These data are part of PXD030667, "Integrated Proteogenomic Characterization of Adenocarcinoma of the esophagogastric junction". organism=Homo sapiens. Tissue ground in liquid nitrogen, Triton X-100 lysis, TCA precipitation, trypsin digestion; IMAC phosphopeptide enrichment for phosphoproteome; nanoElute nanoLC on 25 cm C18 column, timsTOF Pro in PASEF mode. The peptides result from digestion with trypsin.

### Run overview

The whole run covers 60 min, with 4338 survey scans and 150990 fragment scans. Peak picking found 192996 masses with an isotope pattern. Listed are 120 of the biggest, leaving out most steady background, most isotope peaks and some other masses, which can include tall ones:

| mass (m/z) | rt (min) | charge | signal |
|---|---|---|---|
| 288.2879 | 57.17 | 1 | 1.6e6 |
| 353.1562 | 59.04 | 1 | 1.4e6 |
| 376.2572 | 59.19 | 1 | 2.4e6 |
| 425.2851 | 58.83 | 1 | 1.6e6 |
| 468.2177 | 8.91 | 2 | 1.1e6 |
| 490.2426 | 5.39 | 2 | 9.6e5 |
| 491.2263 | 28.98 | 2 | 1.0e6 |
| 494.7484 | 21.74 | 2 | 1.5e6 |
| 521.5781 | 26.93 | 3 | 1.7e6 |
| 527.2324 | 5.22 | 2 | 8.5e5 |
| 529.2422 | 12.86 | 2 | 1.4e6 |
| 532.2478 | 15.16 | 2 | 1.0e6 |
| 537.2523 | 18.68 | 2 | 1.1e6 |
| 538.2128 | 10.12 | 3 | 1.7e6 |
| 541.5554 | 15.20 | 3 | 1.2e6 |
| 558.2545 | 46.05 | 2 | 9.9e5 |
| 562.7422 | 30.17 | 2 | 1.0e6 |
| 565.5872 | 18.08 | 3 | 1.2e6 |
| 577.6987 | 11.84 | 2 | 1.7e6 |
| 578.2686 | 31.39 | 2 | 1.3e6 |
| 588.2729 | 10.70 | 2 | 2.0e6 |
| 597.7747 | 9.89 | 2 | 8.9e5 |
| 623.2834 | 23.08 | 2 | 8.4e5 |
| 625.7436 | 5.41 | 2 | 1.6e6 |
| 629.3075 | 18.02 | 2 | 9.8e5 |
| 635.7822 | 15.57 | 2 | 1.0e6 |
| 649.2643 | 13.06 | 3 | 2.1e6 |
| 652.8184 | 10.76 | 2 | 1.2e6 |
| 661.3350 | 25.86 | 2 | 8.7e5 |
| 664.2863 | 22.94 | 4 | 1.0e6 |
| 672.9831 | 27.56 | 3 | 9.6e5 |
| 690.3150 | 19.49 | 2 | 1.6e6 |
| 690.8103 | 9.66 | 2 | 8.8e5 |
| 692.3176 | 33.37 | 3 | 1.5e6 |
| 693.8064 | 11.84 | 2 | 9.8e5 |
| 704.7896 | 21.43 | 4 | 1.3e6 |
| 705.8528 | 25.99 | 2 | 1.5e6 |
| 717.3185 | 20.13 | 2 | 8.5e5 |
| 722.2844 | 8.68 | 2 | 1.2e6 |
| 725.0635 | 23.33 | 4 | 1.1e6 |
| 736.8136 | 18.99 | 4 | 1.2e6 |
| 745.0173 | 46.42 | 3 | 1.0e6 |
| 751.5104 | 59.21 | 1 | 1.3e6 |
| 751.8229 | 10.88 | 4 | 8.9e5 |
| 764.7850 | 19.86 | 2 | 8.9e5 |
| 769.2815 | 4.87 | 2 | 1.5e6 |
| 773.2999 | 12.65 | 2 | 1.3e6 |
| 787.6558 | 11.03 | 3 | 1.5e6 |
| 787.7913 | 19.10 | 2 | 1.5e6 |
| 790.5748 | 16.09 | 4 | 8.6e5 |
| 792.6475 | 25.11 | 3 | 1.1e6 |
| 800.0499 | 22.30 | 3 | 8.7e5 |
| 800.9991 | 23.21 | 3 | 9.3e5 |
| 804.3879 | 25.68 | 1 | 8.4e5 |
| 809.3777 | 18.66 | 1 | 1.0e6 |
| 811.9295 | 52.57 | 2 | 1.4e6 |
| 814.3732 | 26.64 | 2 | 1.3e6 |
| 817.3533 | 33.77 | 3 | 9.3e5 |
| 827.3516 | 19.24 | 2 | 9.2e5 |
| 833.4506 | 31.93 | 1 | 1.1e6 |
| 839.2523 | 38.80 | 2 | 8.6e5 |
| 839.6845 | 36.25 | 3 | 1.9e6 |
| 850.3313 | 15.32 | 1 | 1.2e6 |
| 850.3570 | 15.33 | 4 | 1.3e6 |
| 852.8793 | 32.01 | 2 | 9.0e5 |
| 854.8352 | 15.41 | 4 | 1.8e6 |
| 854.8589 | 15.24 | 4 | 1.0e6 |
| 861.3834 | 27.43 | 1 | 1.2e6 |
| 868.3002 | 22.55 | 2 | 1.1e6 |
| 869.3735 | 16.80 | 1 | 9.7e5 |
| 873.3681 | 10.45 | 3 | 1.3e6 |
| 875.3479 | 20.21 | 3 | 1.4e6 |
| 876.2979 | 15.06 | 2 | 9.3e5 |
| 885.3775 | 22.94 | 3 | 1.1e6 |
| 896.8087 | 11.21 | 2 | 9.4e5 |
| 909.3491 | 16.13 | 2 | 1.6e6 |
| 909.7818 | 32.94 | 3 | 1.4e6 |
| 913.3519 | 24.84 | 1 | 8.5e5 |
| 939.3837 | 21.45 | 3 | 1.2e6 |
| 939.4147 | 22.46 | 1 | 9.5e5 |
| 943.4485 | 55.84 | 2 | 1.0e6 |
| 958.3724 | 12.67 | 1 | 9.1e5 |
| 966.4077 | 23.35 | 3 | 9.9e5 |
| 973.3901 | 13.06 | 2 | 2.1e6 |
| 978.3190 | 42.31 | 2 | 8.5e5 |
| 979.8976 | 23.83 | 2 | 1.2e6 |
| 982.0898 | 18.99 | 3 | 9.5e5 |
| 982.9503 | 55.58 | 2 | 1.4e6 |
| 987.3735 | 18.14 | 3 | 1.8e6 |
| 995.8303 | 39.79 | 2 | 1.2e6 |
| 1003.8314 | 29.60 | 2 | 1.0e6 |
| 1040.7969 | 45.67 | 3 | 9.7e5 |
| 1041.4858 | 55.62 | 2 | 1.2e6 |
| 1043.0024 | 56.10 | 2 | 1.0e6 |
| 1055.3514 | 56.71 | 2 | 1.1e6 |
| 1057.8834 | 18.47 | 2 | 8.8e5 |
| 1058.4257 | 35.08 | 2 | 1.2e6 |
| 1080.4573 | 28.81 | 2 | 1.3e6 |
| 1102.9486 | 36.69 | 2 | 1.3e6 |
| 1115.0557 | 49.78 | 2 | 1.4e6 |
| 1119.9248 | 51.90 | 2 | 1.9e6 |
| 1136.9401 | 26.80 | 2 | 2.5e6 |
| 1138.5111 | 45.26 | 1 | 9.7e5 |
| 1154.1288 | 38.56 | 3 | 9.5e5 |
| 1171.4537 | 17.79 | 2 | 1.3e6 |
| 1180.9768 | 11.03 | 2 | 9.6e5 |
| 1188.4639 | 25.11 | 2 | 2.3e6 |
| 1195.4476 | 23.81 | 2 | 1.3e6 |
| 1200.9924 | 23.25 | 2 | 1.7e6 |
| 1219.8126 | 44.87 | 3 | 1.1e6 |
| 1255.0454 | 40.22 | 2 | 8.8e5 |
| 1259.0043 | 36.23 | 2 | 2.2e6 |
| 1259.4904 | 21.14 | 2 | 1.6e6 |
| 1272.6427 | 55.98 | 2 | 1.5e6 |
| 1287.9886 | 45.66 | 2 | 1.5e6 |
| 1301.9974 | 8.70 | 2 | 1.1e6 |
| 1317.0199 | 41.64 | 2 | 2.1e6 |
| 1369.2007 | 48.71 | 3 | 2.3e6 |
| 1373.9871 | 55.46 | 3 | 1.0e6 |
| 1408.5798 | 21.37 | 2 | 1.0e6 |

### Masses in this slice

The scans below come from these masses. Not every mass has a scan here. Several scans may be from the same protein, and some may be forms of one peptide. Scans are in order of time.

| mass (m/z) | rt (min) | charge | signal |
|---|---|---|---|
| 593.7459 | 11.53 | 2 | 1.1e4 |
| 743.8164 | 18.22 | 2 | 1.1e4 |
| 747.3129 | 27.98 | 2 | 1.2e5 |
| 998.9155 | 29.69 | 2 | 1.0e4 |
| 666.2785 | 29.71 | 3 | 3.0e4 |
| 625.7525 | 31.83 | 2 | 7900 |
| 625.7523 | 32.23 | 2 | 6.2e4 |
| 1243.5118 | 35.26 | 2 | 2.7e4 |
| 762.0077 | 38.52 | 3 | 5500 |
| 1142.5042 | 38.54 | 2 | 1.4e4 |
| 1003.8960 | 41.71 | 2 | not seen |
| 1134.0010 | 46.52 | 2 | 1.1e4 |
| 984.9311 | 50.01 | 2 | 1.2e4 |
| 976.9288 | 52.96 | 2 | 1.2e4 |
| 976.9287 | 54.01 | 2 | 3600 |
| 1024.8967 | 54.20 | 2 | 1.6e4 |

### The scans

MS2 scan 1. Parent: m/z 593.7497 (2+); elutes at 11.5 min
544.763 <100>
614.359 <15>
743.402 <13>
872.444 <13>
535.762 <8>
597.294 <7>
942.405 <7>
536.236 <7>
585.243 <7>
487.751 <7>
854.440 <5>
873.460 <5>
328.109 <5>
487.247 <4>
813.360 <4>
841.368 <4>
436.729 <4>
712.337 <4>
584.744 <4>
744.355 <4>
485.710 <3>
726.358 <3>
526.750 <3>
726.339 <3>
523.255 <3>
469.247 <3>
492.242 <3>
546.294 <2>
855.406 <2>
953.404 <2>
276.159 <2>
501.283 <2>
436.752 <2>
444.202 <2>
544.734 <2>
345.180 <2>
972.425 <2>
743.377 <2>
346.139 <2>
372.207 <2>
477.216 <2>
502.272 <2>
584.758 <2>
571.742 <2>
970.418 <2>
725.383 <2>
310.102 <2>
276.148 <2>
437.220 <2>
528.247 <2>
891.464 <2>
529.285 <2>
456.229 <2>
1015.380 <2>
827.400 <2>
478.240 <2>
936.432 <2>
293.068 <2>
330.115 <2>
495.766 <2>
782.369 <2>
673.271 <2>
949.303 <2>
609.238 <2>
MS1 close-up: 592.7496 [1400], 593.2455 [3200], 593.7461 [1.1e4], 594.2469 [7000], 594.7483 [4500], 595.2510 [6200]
Candidate sequences:
- DTEELRS(+79.97)EK [99%]
Marked peaks:
544.763  parent-H3PO4++
614.359  y5-H3PO4
743.402  y6-H3PO4
872.444  y7-H3PO4
942.405  b8-H3PO4
536.236  y8++
585.243  parent-NH3++
328.109  b3-H2O
487.247  y8-H3PO4++
813.360  b7-H3PO4
841.368  y6
436.729  y7-H3PO4++
712.337  y5
584.744  parent-H2O++
744.355  b6
485.710  y7++
726.339  b6-H2O
953.404  y7-NH3
276.159  y2
501.283  y4-H3PO4
345.180  y3-H3PO4
372.207  y6-H3PO4++
970.418  y7

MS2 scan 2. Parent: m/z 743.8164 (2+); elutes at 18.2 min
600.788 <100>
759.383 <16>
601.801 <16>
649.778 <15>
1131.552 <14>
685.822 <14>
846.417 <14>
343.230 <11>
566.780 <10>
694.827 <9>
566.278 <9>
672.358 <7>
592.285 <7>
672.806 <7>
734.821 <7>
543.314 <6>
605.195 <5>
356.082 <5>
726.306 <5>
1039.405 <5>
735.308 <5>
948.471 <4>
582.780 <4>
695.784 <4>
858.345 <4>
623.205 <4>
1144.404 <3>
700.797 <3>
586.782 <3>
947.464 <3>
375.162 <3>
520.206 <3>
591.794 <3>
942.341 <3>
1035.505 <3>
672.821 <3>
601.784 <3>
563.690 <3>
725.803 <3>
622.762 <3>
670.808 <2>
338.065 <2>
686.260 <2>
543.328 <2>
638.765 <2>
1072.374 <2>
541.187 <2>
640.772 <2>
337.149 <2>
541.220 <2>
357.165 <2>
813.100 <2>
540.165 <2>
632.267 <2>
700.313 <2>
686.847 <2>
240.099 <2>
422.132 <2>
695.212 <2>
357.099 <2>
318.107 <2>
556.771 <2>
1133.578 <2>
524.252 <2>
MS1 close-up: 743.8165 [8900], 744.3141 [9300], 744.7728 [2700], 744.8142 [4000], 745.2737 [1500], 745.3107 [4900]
Candidate sequences:
- STS(+79.97)PSTSSEAEPVK [98%]
Marked peaks:
600.788  y12-H3PO4++
759.383  y7
649.778  y12++
1131.552  y11
846.417  y8
343.230  y3
566.780  y11++ iso1
694.827  parent-H3PO4++
566.278  y11++
672.358  y6
734.821  parent-H2O++
543.314  y5
356.082  b3
735.308  parent-NH3++
623.205  b6-H2O
1144.404  b11
947.464  y9
640.772  y12-H2O++
540.165  b5
700.313  y13++

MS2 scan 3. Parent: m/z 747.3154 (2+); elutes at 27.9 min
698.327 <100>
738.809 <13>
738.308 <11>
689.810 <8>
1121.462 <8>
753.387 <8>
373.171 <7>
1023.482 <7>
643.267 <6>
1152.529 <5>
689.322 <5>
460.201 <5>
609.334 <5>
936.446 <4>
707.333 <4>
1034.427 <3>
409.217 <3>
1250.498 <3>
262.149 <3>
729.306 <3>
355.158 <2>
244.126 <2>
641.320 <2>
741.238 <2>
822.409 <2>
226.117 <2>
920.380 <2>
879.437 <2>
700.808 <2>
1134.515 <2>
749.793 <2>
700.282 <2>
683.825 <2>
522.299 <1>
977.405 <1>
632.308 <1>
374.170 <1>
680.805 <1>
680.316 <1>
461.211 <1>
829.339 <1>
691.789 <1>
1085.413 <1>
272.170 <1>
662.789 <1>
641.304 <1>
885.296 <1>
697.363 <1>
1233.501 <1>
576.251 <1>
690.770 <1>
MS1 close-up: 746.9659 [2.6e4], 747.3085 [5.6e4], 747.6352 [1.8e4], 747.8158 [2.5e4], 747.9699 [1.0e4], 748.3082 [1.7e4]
Candidate sequences:
- DKESGGS(+79.97)GSSLFSR [99%]
Marked peaks:
698.327  parent-H3PO4++
738.809  parent-NH3++
738.308  parent-H2O++
689.810  y13++
1121.462  y11
753.387  y7
373.171  b3
1023.482  y11-H3PO4
643.267  b7-H3PO4
1152.529  y12-H3PO4
460.201  b4
609.334  y5
936.446  y10-H3PO4
1034.427  y10
409.217  y3
1250.498  y12
262.149  y2
355.158  b3-H2O
244.126  b2
741.238  b7
822.409  y8-H3PO4
226.117  b2-H2O
920.380  y8
879.437  y9-H3PO4
1134.515  b12-H3PO4
700.282  b8-H3PO4
522.299  y4
977.405  y9
680.805  y13-H2O++
1085.413  b11
885.296  b9

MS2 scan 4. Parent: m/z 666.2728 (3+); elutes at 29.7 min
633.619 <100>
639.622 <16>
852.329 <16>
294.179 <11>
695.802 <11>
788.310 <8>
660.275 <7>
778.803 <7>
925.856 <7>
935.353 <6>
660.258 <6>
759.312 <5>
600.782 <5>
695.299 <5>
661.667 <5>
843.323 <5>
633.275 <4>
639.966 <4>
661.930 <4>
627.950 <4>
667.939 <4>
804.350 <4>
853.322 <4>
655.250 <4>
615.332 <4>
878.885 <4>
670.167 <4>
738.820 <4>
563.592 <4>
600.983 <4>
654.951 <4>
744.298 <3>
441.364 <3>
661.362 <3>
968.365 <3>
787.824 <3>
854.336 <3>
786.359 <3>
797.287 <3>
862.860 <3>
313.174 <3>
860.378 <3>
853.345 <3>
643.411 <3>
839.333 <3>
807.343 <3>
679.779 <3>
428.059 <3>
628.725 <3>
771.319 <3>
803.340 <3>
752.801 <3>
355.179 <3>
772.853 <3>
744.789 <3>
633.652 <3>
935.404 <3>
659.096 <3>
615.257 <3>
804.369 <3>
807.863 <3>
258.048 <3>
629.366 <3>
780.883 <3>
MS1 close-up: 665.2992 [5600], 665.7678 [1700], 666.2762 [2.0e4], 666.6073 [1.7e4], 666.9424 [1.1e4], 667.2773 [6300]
Candidate sequences:
- RES(+79.97)QSEREEFESEFK [90%]
- RESQS(+79.97)EREEFESEFK [10%]
Localization is not certain.
Marked peaks for the leading candidate:
633.619  parent-H3PO4+++
852.329  b13++
294.179  y2
660.275  parent-H2O+++
778.803  b12-H2O++
925.856  b14++
600.782  y9++
695.299  b11-H3PO4++
843.323  b13-H2O++
738.820  b12-H3PO4++
744.298  b11++
787.824  b12++
786.359  y6
797.287  b6
807.343  y13-H3PO4++
679.779  b10++
803.340  b13-H3PO4++
355.179  b3-H3PO4
772.853  y12++

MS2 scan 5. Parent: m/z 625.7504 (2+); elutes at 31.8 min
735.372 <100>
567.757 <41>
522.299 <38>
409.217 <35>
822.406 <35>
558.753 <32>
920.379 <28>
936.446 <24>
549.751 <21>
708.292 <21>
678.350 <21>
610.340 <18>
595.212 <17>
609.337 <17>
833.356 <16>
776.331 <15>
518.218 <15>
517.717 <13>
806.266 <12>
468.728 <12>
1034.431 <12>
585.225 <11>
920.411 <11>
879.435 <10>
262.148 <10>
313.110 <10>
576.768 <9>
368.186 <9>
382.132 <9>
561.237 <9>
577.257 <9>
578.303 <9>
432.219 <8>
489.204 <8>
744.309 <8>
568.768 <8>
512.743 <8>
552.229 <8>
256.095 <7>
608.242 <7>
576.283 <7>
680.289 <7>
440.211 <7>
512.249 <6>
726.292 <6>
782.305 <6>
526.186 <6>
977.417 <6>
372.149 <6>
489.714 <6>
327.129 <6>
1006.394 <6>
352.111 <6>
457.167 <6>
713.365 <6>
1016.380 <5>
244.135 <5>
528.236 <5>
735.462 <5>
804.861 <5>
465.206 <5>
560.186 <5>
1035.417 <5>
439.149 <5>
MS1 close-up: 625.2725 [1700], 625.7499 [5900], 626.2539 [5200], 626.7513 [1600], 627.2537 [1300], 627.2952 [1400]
Relative to scan 3, this peptide measures about 243.13 Da lighter. The peaks in common include that scan's y2, y3, y4, y5, y8, y9 and y10.
Candidate sequences:
- ESGGSGS(+79.97)SLFSR [95%]
Marked peaks:
735.372  y7-H3PO4
522.299  y4
409.217  y3
822.406  y8-H3PO4
920.379  y8
936.446  y10-H3PO4
678.350  y6-H3PO4
609.337  y5
833.356  y7
776.331  y6
518.218  y10++ iso1
517.717  y10++
468.728  y10-H3PO4++
1034.431  y10
879.435  y9-H3PO4
262.148  y2
313.110  b4-H2O
576.768  parent-H3PO4++
368.186  y7-H3PO4++
561.237  y11++
489.204  y9++
744.309  b9-H3PO4
552.229  y11-H2O++
256.095  b3-H2O
440.211  y9-H3PO4++
512.249  y11-H3PO4++
977.417  y9
457.167  b6-H2O

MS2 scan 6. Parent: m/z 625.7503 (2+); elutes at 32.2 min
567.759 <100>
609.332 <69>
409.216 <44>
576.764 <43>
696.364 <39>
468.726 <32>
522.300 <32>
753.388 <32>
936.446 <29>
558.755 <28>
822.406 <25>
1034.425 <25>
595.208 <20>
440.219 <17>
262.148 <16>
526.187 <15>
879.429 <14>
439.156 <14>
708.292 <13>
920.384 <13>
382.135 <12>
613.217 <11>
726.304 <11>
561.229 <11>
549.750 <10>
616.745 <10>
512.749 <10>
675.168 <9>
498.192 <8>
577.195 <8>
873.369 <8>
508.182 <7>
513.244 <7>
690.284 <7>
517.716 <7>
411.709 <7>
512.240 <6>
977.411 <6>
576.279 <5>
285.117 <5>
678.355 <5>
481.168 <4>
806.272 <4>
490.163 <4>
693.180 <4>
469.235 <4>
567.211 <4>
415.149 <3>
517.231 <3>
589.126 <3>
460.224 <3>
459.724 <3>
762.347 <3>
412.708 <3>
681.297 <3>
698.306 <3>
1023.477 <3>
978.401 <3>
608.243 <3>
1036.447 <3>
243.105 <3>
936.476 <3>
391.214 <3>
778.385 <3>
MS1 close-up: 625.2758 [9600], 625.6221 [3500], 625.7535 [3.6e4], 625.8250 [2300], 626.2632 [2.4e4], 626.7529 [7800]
Same precursor as scan 5 and at about the same time. A modification may sit on another residue here, which would move the fragments between the two sites. Shared peaks include that scan's y3, y4, y5, y8, y9, y10, y10++ and y11++.
Candidate sequences:
- ESGGS(+79.97)GSSLFSR [99%]
Marked peaks:
609.332  y5
409.216  y3
576.764  parent-H3PO4++
696.364  y6
468.726  y10-H3PO4++
522.300  y4
753.388  y7
936.446  y10-H3PO4
822.406  y8-H3PO4
1034.425  y10
440.219  y9-H3PO4++
262.148  y2
879.429  y9-H3PO4
920.384  y8
561.229  y11++
616.745  parent-H2O++
517.716  y10++
411.709  y8-H3PO4++
512.240  y11-H3PO4++
977.411  y9
678.355  y6-H2O
1023.477  y11-H3PO4
978.401  b11-H3PO4

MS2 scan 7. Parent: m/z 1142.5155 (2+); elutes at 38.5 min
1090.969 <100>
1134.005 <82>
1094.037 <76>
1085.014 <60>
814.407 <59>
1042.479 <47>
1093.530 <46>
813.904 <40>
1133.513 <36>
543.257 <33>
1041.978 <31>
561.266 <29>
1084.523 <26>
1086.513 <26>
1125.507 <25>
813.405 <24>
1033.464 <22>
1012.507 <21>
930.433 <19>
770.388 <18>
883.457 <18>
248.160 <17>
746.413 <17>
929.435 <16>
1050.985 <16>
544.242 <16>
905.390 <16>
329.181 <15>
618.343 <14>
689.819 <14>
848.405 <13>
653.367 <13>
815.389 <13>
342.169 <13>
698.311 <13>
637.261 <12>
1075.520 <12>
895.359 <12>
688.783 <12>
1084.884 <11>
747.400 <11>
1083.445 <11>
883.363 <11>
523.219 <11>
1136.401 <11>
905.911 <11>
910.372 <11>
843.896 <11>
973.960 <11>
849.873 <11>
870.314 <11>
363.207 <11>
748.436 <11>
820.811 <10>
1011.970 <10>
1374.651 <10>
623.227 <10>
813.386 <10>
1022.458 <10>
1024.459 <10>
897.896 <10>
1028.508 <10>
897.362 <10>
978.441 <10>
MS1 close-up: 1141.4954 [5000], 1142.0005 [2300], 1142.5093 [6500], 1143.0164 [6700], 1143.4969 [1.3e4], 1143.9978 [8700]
Candidate sequences:
- QISYS(+79.97)PGVC(+57.02)SIEHQQEITK [95%]
Marked peaks:
1134.005  parent-NH3++
1094.037  parent-H3PO4++ iso1
814.407  b8-H3PO4
1093.530  parent-H3PO4++
813.904  y14++ iso1
1133.513  parent-H2O++
561.266  b5-H3PO4
813.405  y14++
1012.507  y8
883.457  y7
248.160  y2
746.413  y6
929.435  y16-H3PO4++
329.181  b3
618.343  y5
895.359  b8-NH3
897.896  b15++
978.441  y16++

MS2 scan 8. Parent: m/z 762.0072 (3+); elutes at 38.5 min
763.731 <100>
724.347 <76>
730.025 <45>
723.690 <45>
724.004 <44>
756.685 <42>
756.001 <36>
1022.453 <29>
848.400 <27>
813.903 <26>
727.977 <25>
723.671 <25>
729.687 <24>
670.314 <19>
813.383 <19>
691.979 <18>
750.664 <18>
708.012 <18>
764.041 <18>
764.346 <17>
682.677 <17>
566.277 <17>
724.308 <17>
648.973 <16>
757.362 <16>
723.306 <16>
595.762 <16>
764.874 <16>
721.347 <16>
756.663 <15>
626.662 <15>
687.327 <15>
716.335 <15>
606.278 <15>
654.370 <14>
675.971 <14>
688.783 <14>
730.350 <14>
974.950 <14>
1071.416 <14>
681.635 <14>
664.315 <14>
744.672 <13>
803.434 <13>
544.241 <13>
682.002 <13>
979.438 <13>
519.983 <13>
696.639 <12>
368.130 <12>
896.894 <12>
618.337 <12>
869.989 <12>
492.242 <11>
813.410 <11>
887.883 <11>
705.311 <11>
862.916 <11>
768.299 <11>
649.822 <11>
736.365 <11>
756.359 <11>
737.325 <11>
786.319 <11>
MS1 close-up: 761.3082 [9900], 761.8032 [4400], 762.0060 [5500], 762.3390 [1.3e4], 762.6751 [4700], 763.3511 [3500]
Candidate sequences:
- QISYS(+79.97)PGVC(+57.02)SIEHQQEITK [85%]
Marked peaks:
756.001  parent-H2O+++
764.874  y13++
681.635  y17+++
896.894  y15++
618.337  y5
492.242  b4
813.410  y14++
887.883  y15-H2O++
736.365  y12++
756.359  y13-NH3++

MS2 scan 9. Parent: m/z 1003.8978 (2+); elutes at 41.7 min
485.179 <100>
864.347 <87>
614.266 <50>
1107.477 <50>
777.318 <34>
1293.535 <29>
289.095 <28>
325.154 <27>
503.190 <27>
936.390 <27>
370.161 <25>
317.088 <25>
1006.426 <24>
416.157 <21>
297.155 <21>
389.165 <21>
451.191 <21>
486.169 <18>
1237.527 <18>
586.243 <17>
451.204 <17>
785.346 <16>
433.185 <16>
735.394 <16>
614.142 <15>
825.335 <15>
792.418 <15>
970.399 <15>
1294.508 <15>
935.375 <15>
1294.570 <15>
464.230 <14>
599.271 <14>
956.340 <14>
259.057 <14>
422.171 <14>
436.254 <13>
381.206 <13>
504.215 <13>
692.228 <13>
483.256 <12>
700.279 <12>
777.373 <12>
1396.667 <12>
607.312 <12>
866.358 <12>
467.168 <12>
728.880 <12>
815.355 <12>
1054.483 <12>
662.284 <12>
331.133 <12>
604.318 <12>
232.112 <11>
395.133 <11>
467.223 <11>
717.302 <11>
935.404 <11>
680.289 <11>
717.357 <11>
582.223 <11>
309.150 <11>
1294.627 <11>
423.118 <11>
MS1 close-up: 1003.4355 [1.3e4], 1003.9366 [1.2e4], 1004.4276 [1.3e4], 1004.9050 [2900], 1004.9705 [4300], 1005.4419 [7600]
Candidate sequences:
- S(+79.97)SC(+57.02)VSLGETAASYYGSC(+57.02)K [40%]
- SS(+79.97)C(+57.02)VSLGETAASYYGSC(+57.02)K [30%]
- SSC(+57.02)VS(+79.97)LGETAASYYGSC(+57.02)K [30%]
Localization is not certain.
Marked peaks for the leading candidate:
864.347  y7
614.266  y5
1107.477  y10
777.318  y6
1293.535  y12
503.190  b5-H3PO4
317.088  b3-H3PO4
1006.426  y9
416.157  b4-H3PO4
451.191  y4
433.185  y4-H2O
935.404  y8

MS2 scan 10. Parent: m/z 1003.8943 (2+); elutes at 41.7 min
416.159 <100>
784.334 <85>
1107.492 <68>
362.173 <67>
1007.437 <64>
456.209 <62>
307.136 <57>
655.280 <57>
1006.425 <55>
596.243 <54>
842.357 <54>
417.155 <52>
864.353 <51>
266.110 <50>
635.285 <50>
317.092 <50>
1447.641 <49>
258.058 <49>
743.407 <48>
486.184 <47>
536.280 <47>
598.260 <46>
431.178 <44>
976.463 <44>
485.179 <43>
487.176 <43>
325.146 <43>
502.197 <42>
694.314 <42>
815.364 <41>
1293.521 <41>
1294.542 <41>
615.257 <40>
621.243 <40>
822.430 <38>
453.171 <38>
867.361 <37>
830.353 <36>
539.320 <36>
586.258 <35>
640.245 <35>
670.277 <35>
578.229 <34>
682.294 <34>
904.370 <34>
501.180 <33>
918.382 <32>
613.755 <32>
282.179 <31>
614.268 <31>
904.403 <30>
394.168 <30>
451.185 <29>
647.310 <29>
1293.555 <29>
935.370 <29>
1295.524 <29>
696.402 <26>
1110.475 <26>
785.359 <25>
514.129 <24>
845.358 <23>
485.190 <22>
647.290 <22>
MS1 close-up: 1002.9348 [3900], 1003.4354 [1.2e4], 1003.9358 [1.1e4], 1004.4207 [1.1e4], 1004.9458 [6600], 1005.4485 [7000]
Candidate sequences:
- S(+79.97)SC(+57.02)VSLGETAASYYGSC(+57.02)K [65%]
- SS(+79.97)C(+57.02)VSLGETAASYYGSC(+57.02)K [20%]
- SSC(+57.02)VS(+79.97)LGETAASYYGSC(+57.02)K [5%]
Localization is not certain.
Marked peaks for the leading candidate:
416.159  b4-H3PO4
1107.492  y10
1006.425  y9
596.243  y5-H2O
864.353  y7
317.092  b3-H3PO4
918.382  y8-NH3
614.268  y5
394.168  y3
1293.555  y12
514.129  b4

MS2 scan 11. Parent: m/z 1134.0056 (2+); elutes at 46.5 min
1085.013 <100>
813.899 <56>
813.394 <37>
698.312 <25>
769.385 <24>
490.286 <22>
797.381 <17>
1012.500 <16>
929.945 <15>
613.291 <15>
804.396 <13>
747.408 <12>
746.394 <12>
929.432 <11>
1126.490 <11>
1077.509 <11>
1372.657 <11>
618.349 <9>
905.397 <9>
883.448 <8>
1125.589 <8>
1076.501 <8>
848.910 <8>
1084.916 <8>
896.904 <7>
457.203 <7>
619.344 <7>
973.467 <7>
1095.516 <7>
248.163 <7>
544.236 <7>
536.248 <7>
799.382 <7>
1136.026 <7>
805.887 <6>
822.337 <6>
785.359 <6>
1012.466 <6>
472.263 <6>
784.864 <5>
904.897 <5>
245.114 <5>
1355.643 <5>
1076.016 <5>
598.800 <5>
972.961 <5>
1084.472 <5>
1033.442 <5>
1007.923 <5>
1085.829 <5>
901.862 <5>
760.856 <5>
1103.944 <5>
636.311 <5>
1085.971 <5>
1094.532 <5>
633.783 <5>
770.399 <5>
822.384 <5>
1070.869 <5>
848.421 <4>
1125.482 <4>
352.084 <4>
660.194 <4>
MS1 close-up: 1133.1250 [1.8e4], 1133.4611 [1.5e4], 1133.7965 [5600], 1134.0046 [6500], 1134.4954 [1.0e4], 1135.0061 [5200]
Compared with scan 8, the neutral mass is about 17.00 Da lighter. The peaks in common include scan 8's y5, y14++ and y15++.
Candidate sequences:
- (-17.03)-QISYS(+79.97)PGVC(+57.02)SIEHQQEITK [95%]
Marked peaks:
1085.013  parent-H3PO4++
813.899  y14++ iso1
813.394  y14++
698.312  b7-H3PO4
490.286  y4
797.381  b8-H3PO4
1012.500  y8
804.396  y14-H2O++
746.394  y6
929.432  y16-H3PO4++
1372.657  y11
618.349  y5
905.397  b16-H3PO4++ iso1
883.448  y7
1125.589  y9
896.904  y15++
457.203  b4-H2O
973.467  y17-H3PO4++ iso1
248.163  y2
544.236  b5-H3PO4
904.897  b16-H3PO4++
1355.643  y11-NH3
972.961  y17-H3PO4++
1125.482  parent-NH3++

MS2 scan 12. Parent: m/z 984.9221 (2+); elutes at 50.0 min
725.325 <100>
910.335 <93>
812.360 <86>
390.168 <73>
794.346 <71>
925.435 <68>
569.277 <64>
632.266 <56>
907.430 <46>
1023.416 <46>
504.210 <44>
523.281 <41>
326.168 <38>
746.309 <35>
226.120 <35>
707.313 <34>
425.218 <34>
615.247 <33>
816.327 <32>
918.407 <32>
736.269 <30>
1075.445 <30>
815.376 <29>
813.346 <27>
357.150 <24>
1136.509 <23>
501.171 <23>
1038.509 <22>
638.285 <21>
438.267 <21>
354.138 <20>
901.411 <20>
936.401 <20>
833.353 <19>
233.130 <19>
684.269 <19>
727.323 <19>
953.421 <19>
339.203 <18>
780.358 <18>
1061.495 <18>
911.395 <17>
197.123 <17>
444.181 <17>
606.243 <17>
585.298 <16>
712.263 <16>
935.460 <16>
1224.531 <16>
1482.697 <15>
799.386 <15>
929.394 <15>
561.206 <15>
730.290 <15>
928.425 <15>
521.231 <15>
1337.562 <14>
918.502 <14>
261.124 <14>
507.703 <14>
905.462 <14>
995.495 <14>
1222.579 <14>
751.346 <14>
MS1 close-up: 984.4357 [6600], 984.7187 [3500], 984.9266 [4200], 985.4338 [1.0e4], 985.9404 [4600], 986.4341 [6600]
Candidate sequences:
- M(+15.99)LENQNSLLSSS(+79.97)SGMFK [90%]
- M(+15.99)LENQNSLLSSSS(+79.97)GMFK [5%]
Localization is not certain.
Marked peaks for the leading candidate:
725.325  y7-H3PO4
910.335  y8
812.360  y8-H3PO4
390.168  b3
925.435  y9-H3PO4
569.277  y5
632.266  b5
1023.416  y9
504.210  b4
326.168  b3-CH4SO
746.309  b6
425.218  y3
615.247  b5-NH3
816.327  b7-NH3
736.269  y6
357.150  internal-NQN
1136.509  y10
1038.509  y10-H3PO4
638.285  y6-H3PO4
833.353  b7
233.130  a2
911.395  y16++
444.181  internal-NQNS
929.394  b8-NH3
928.425  b8-H2O
1337.562  y12
261.124  b2

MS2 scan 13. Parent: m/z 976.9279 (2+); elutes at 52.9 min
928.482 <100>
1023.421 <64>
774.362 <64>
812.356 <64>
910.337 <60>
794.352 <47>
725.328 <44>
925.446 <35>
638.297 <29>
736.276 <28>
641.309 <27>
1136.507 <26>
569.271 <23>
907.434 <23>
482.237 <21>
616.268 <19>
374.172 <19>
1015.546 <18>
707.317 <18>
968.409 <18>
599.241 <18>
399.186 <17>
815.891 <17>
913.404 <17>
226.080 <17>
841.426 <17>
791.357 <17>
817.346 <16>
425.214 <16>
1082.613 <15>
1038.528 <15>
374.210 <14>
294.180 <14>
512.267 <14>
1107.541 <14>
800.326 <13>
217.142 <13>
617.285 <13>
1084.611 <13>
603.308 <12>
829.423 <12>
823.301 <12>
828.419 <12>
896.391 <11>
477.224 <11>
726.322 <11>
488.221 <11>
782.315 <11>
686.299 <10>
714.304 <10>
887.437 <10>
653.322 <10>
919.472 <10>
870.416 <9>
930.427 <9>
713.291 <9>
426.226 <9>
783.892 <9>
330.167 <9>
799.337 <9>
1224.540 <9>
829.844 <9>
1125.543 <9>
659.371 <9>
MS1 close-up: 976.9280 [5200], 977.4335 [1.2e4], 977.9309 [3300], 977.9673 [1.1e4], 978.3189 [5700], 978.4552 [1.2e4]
Against scan 12, the neutral mass is about 15.99 Da lighter. Shared peaks include scan 12's y3, y5, y6, y8, y9 and y10. Shifted by that mass: scan 12's b3 to 374.172, b4 to 488.221, b5 to 616.268, b7 to 817.346.
Candidate sequences:
- MLENQNSLLSSS(+79.97)SGMFK [90%]
Marked peaks:
1023.421  y9
812.356  y8-H3PO4
910.337  y8
725.328  y7-H3PO4
925.446  y9-H3PO4
638.297  y6-H3PO4
736.276  y6
1136.507  y10
569.271  y5
482.237  y4
616.268  b5
374.172  b3
968.409  parent-NH3++
599.241  b5-NH3
913.404  b8-NH3
817.346  b7
425.214  y3
1038.528  y10-H3PO4
294.180  y2
800.326  b7-NH3
823.301  y7
488.221  b4
930.427  b8
713.291  b6-NH3
799.337  b7-H2O
1125.543  y11-H3PO4

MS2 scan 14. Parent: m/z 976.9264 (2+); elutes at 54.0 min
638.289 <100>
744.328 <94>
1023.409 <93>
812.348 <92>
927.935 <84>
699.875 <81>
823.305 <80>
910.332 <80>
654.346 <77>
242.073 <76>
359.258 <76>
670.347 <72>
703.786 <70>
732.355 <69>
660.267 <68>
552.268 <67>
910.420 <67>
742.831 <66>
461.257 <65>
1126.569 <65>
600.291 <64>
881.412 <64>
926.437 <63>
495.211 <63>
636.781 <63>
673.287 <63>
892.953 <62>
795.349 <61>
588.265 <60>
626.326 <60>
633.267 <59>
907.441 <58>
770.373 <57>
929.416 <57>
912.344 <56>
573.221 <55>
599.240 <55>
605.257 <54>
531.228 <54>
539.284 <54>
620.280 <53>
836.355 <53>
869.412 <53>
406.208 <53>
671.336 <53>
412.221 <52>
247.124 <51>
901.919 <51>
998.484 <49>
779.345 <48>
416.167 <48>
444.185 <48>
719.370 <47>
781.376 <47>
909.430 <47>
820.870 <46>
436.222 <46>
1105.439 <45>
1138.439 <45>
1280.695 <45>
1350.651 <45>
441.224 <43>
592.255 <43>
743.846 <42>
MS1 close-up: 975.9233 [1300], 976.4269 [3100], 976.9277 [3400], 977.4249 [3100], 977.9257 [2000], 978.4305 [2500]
The same precursor as scan 13. A modification may sit on another residue here, which would move the fragments between the two sites. The peaks in common include scan 13's y7, y8 and y9.
Candidate sequences:
- MLENQNSLLSSSS(+79.97)GMFK [65%]
- MLENQNSLLSSS(+79.97)SGMFK [20%]
Localization is not certain.
Marked peaks for the leading candidate:
638.289  y6-H3PO4
1023.409  y9
812.348  y8-H3PO4
927.935  parent-H3PO4++
823.305  y7
910.332  y8
599.240  b5-NH3

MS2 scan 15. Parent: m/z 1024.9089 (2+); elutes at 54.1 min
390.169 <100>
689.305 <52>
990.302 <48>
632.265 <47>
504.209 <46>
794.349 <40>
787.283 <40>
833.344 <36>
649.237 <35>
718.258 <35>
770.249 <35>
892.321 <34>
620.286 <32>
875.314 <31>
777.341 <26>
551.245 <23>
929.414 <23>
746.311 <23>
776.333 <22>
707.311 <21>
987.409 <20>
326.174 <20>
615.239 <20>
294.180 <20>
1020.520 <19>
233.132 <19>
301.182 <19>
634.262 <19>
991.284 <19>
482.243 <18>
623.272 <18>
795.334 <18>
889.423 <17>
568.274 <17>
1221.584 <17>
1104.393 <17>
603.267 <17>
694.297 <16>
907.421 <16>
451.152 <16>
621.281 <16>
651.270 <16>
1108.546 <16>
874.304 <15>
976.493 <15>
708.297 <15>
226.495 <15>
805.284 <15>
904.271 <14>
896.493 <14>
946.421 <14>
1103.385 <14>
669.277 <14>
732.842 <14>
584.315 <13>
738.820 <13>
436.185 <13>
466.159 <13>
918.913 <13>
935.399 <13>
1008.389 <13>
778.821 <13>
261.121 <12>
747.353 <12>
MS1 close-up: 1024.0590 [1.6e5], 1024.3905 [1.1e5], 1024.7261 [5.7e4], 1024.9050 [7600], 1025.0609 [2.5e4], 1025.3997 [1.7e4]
Compared with scan 12, the neutral mass is about 79.97 Da heavier. Shared peaks include that scan's b3, b4, b5, b6 and b7. Moved by the same mass: scan 12's y5 to 649.237, y8 to 990.302, y9 to 1103.385.
Candidate sequences:
- M(+15.99)LENQNSLLSSS(+79.97)S(+79.97)GMFK [70%]
- M(+15.99)LENQNSLLSS(+79.97)SS(+79.97)GMFK [15%]
- M(+15.99)LENQNSLLSS(+79.97)S(+79.97)SGMFK [10%]
Localization is not certain.
Marked peaks for the leading candidate:
390.169  b3
990.302  y8
632.265  b5
504.209  b4
833.344  b7
649.237  y5
718.258  y6-H3PO4
892.321  y8-H3PO4
746.311  b6
615.239  b5-NH3
294.180  y2
233.132  a2
482.243  y4
568.274  b5-CH4SO
1104.393  y9 iso1
603.267  y11-H3PO4++
805.284  y7-H3PO4
946.421  b8
1103.385  y9

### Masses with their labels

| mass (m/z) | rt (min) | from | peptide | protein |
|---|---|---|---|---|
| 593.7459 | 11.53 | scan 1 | DTEELRS(+79.97)EK | CDC42BPA (or a close relative) |
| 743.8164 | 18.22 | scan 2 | STS(+79.97)PSTSSEAEPVK | CDC42BPA |
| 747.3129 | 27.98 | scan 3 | DKESGGS(+79.97)GSSLFSR | SLC16A10 |
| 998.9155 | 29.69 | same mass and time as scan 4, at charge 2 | RES(+79.97)QSEREEFESEFK (site uncertain) | CDC42BPA (or a close relative) |
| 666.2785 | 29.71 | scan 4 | RES(+79.97)QSEREEFESEFK (site uncertain) | CDC42BPA (or a close relative) |
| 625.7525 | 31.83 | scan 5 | ESGGSGS(+79.97)SLFSR | SLC16A10 |
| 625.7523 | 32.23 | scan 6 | ESGGS(+79.97)GSSLFSR | SLC16A10 |
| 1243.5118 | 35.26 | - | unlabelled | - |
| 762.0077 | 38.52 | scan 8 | QISYS(+79.97)PGVC(+57.02)SIEHQQEITK | CDC42BPA (or a close relative) |
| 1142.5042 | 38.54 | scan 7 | QISYS(+79.97)PGVC(+57.02)SIEHQQEITK | CDC42BPA (or a close relative) |
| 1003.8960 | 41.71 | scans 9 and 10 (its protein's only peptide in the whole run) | S(+79.97)SC(+57.02)VSLGETAASYYGSC(+57.02)K (site uncertain) | PDE3B (rests on one peptide) |
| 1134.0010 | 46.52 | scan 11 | (-17.03)-QISYS(+79.97)PGVC(+57.02)SIEHQQEITK | CDC42BPA (or a close relative) |
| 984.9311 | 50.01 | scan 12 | M(+15.99)LENQNSLLSSS(+79.97)SGMFK (site uncertain) | SLC16A10 |
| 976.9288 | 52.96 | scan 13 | MLENQNSLLSSS(+79.97)SGMFK | SLC16A10 |
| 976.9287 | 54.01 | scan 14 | MLENQNSLLSSSS(+79.97)GMFK (site uncertain) | SLC16A10 |
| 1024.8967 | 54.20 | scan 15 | M(+15.99)LENQNSLLSSS(+79.97)S(+79.97)GMFK (site uncertain) | SLC16A10 |

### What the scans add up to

- Scans 1, 2, 4, 7, 8 and 11: 4 peptides of Isoform 2 of Serine/threonine-protein kinase MRCK alpha (CDC42BPA, Q5VT25-2). These scans cover residues 670-688, 748-762, 934-942 and 990-1003 of its 1754 residues. 3 of the peptides could also come from a close relative.
- Scans 3, 5, 6, 12, 13, 14 and 15: 3 peptides of Monocarboxylate transporter 10 (SLC16A10, Q8TF71). These scans cover residues 260-273 and 492-508 of its 515 residues.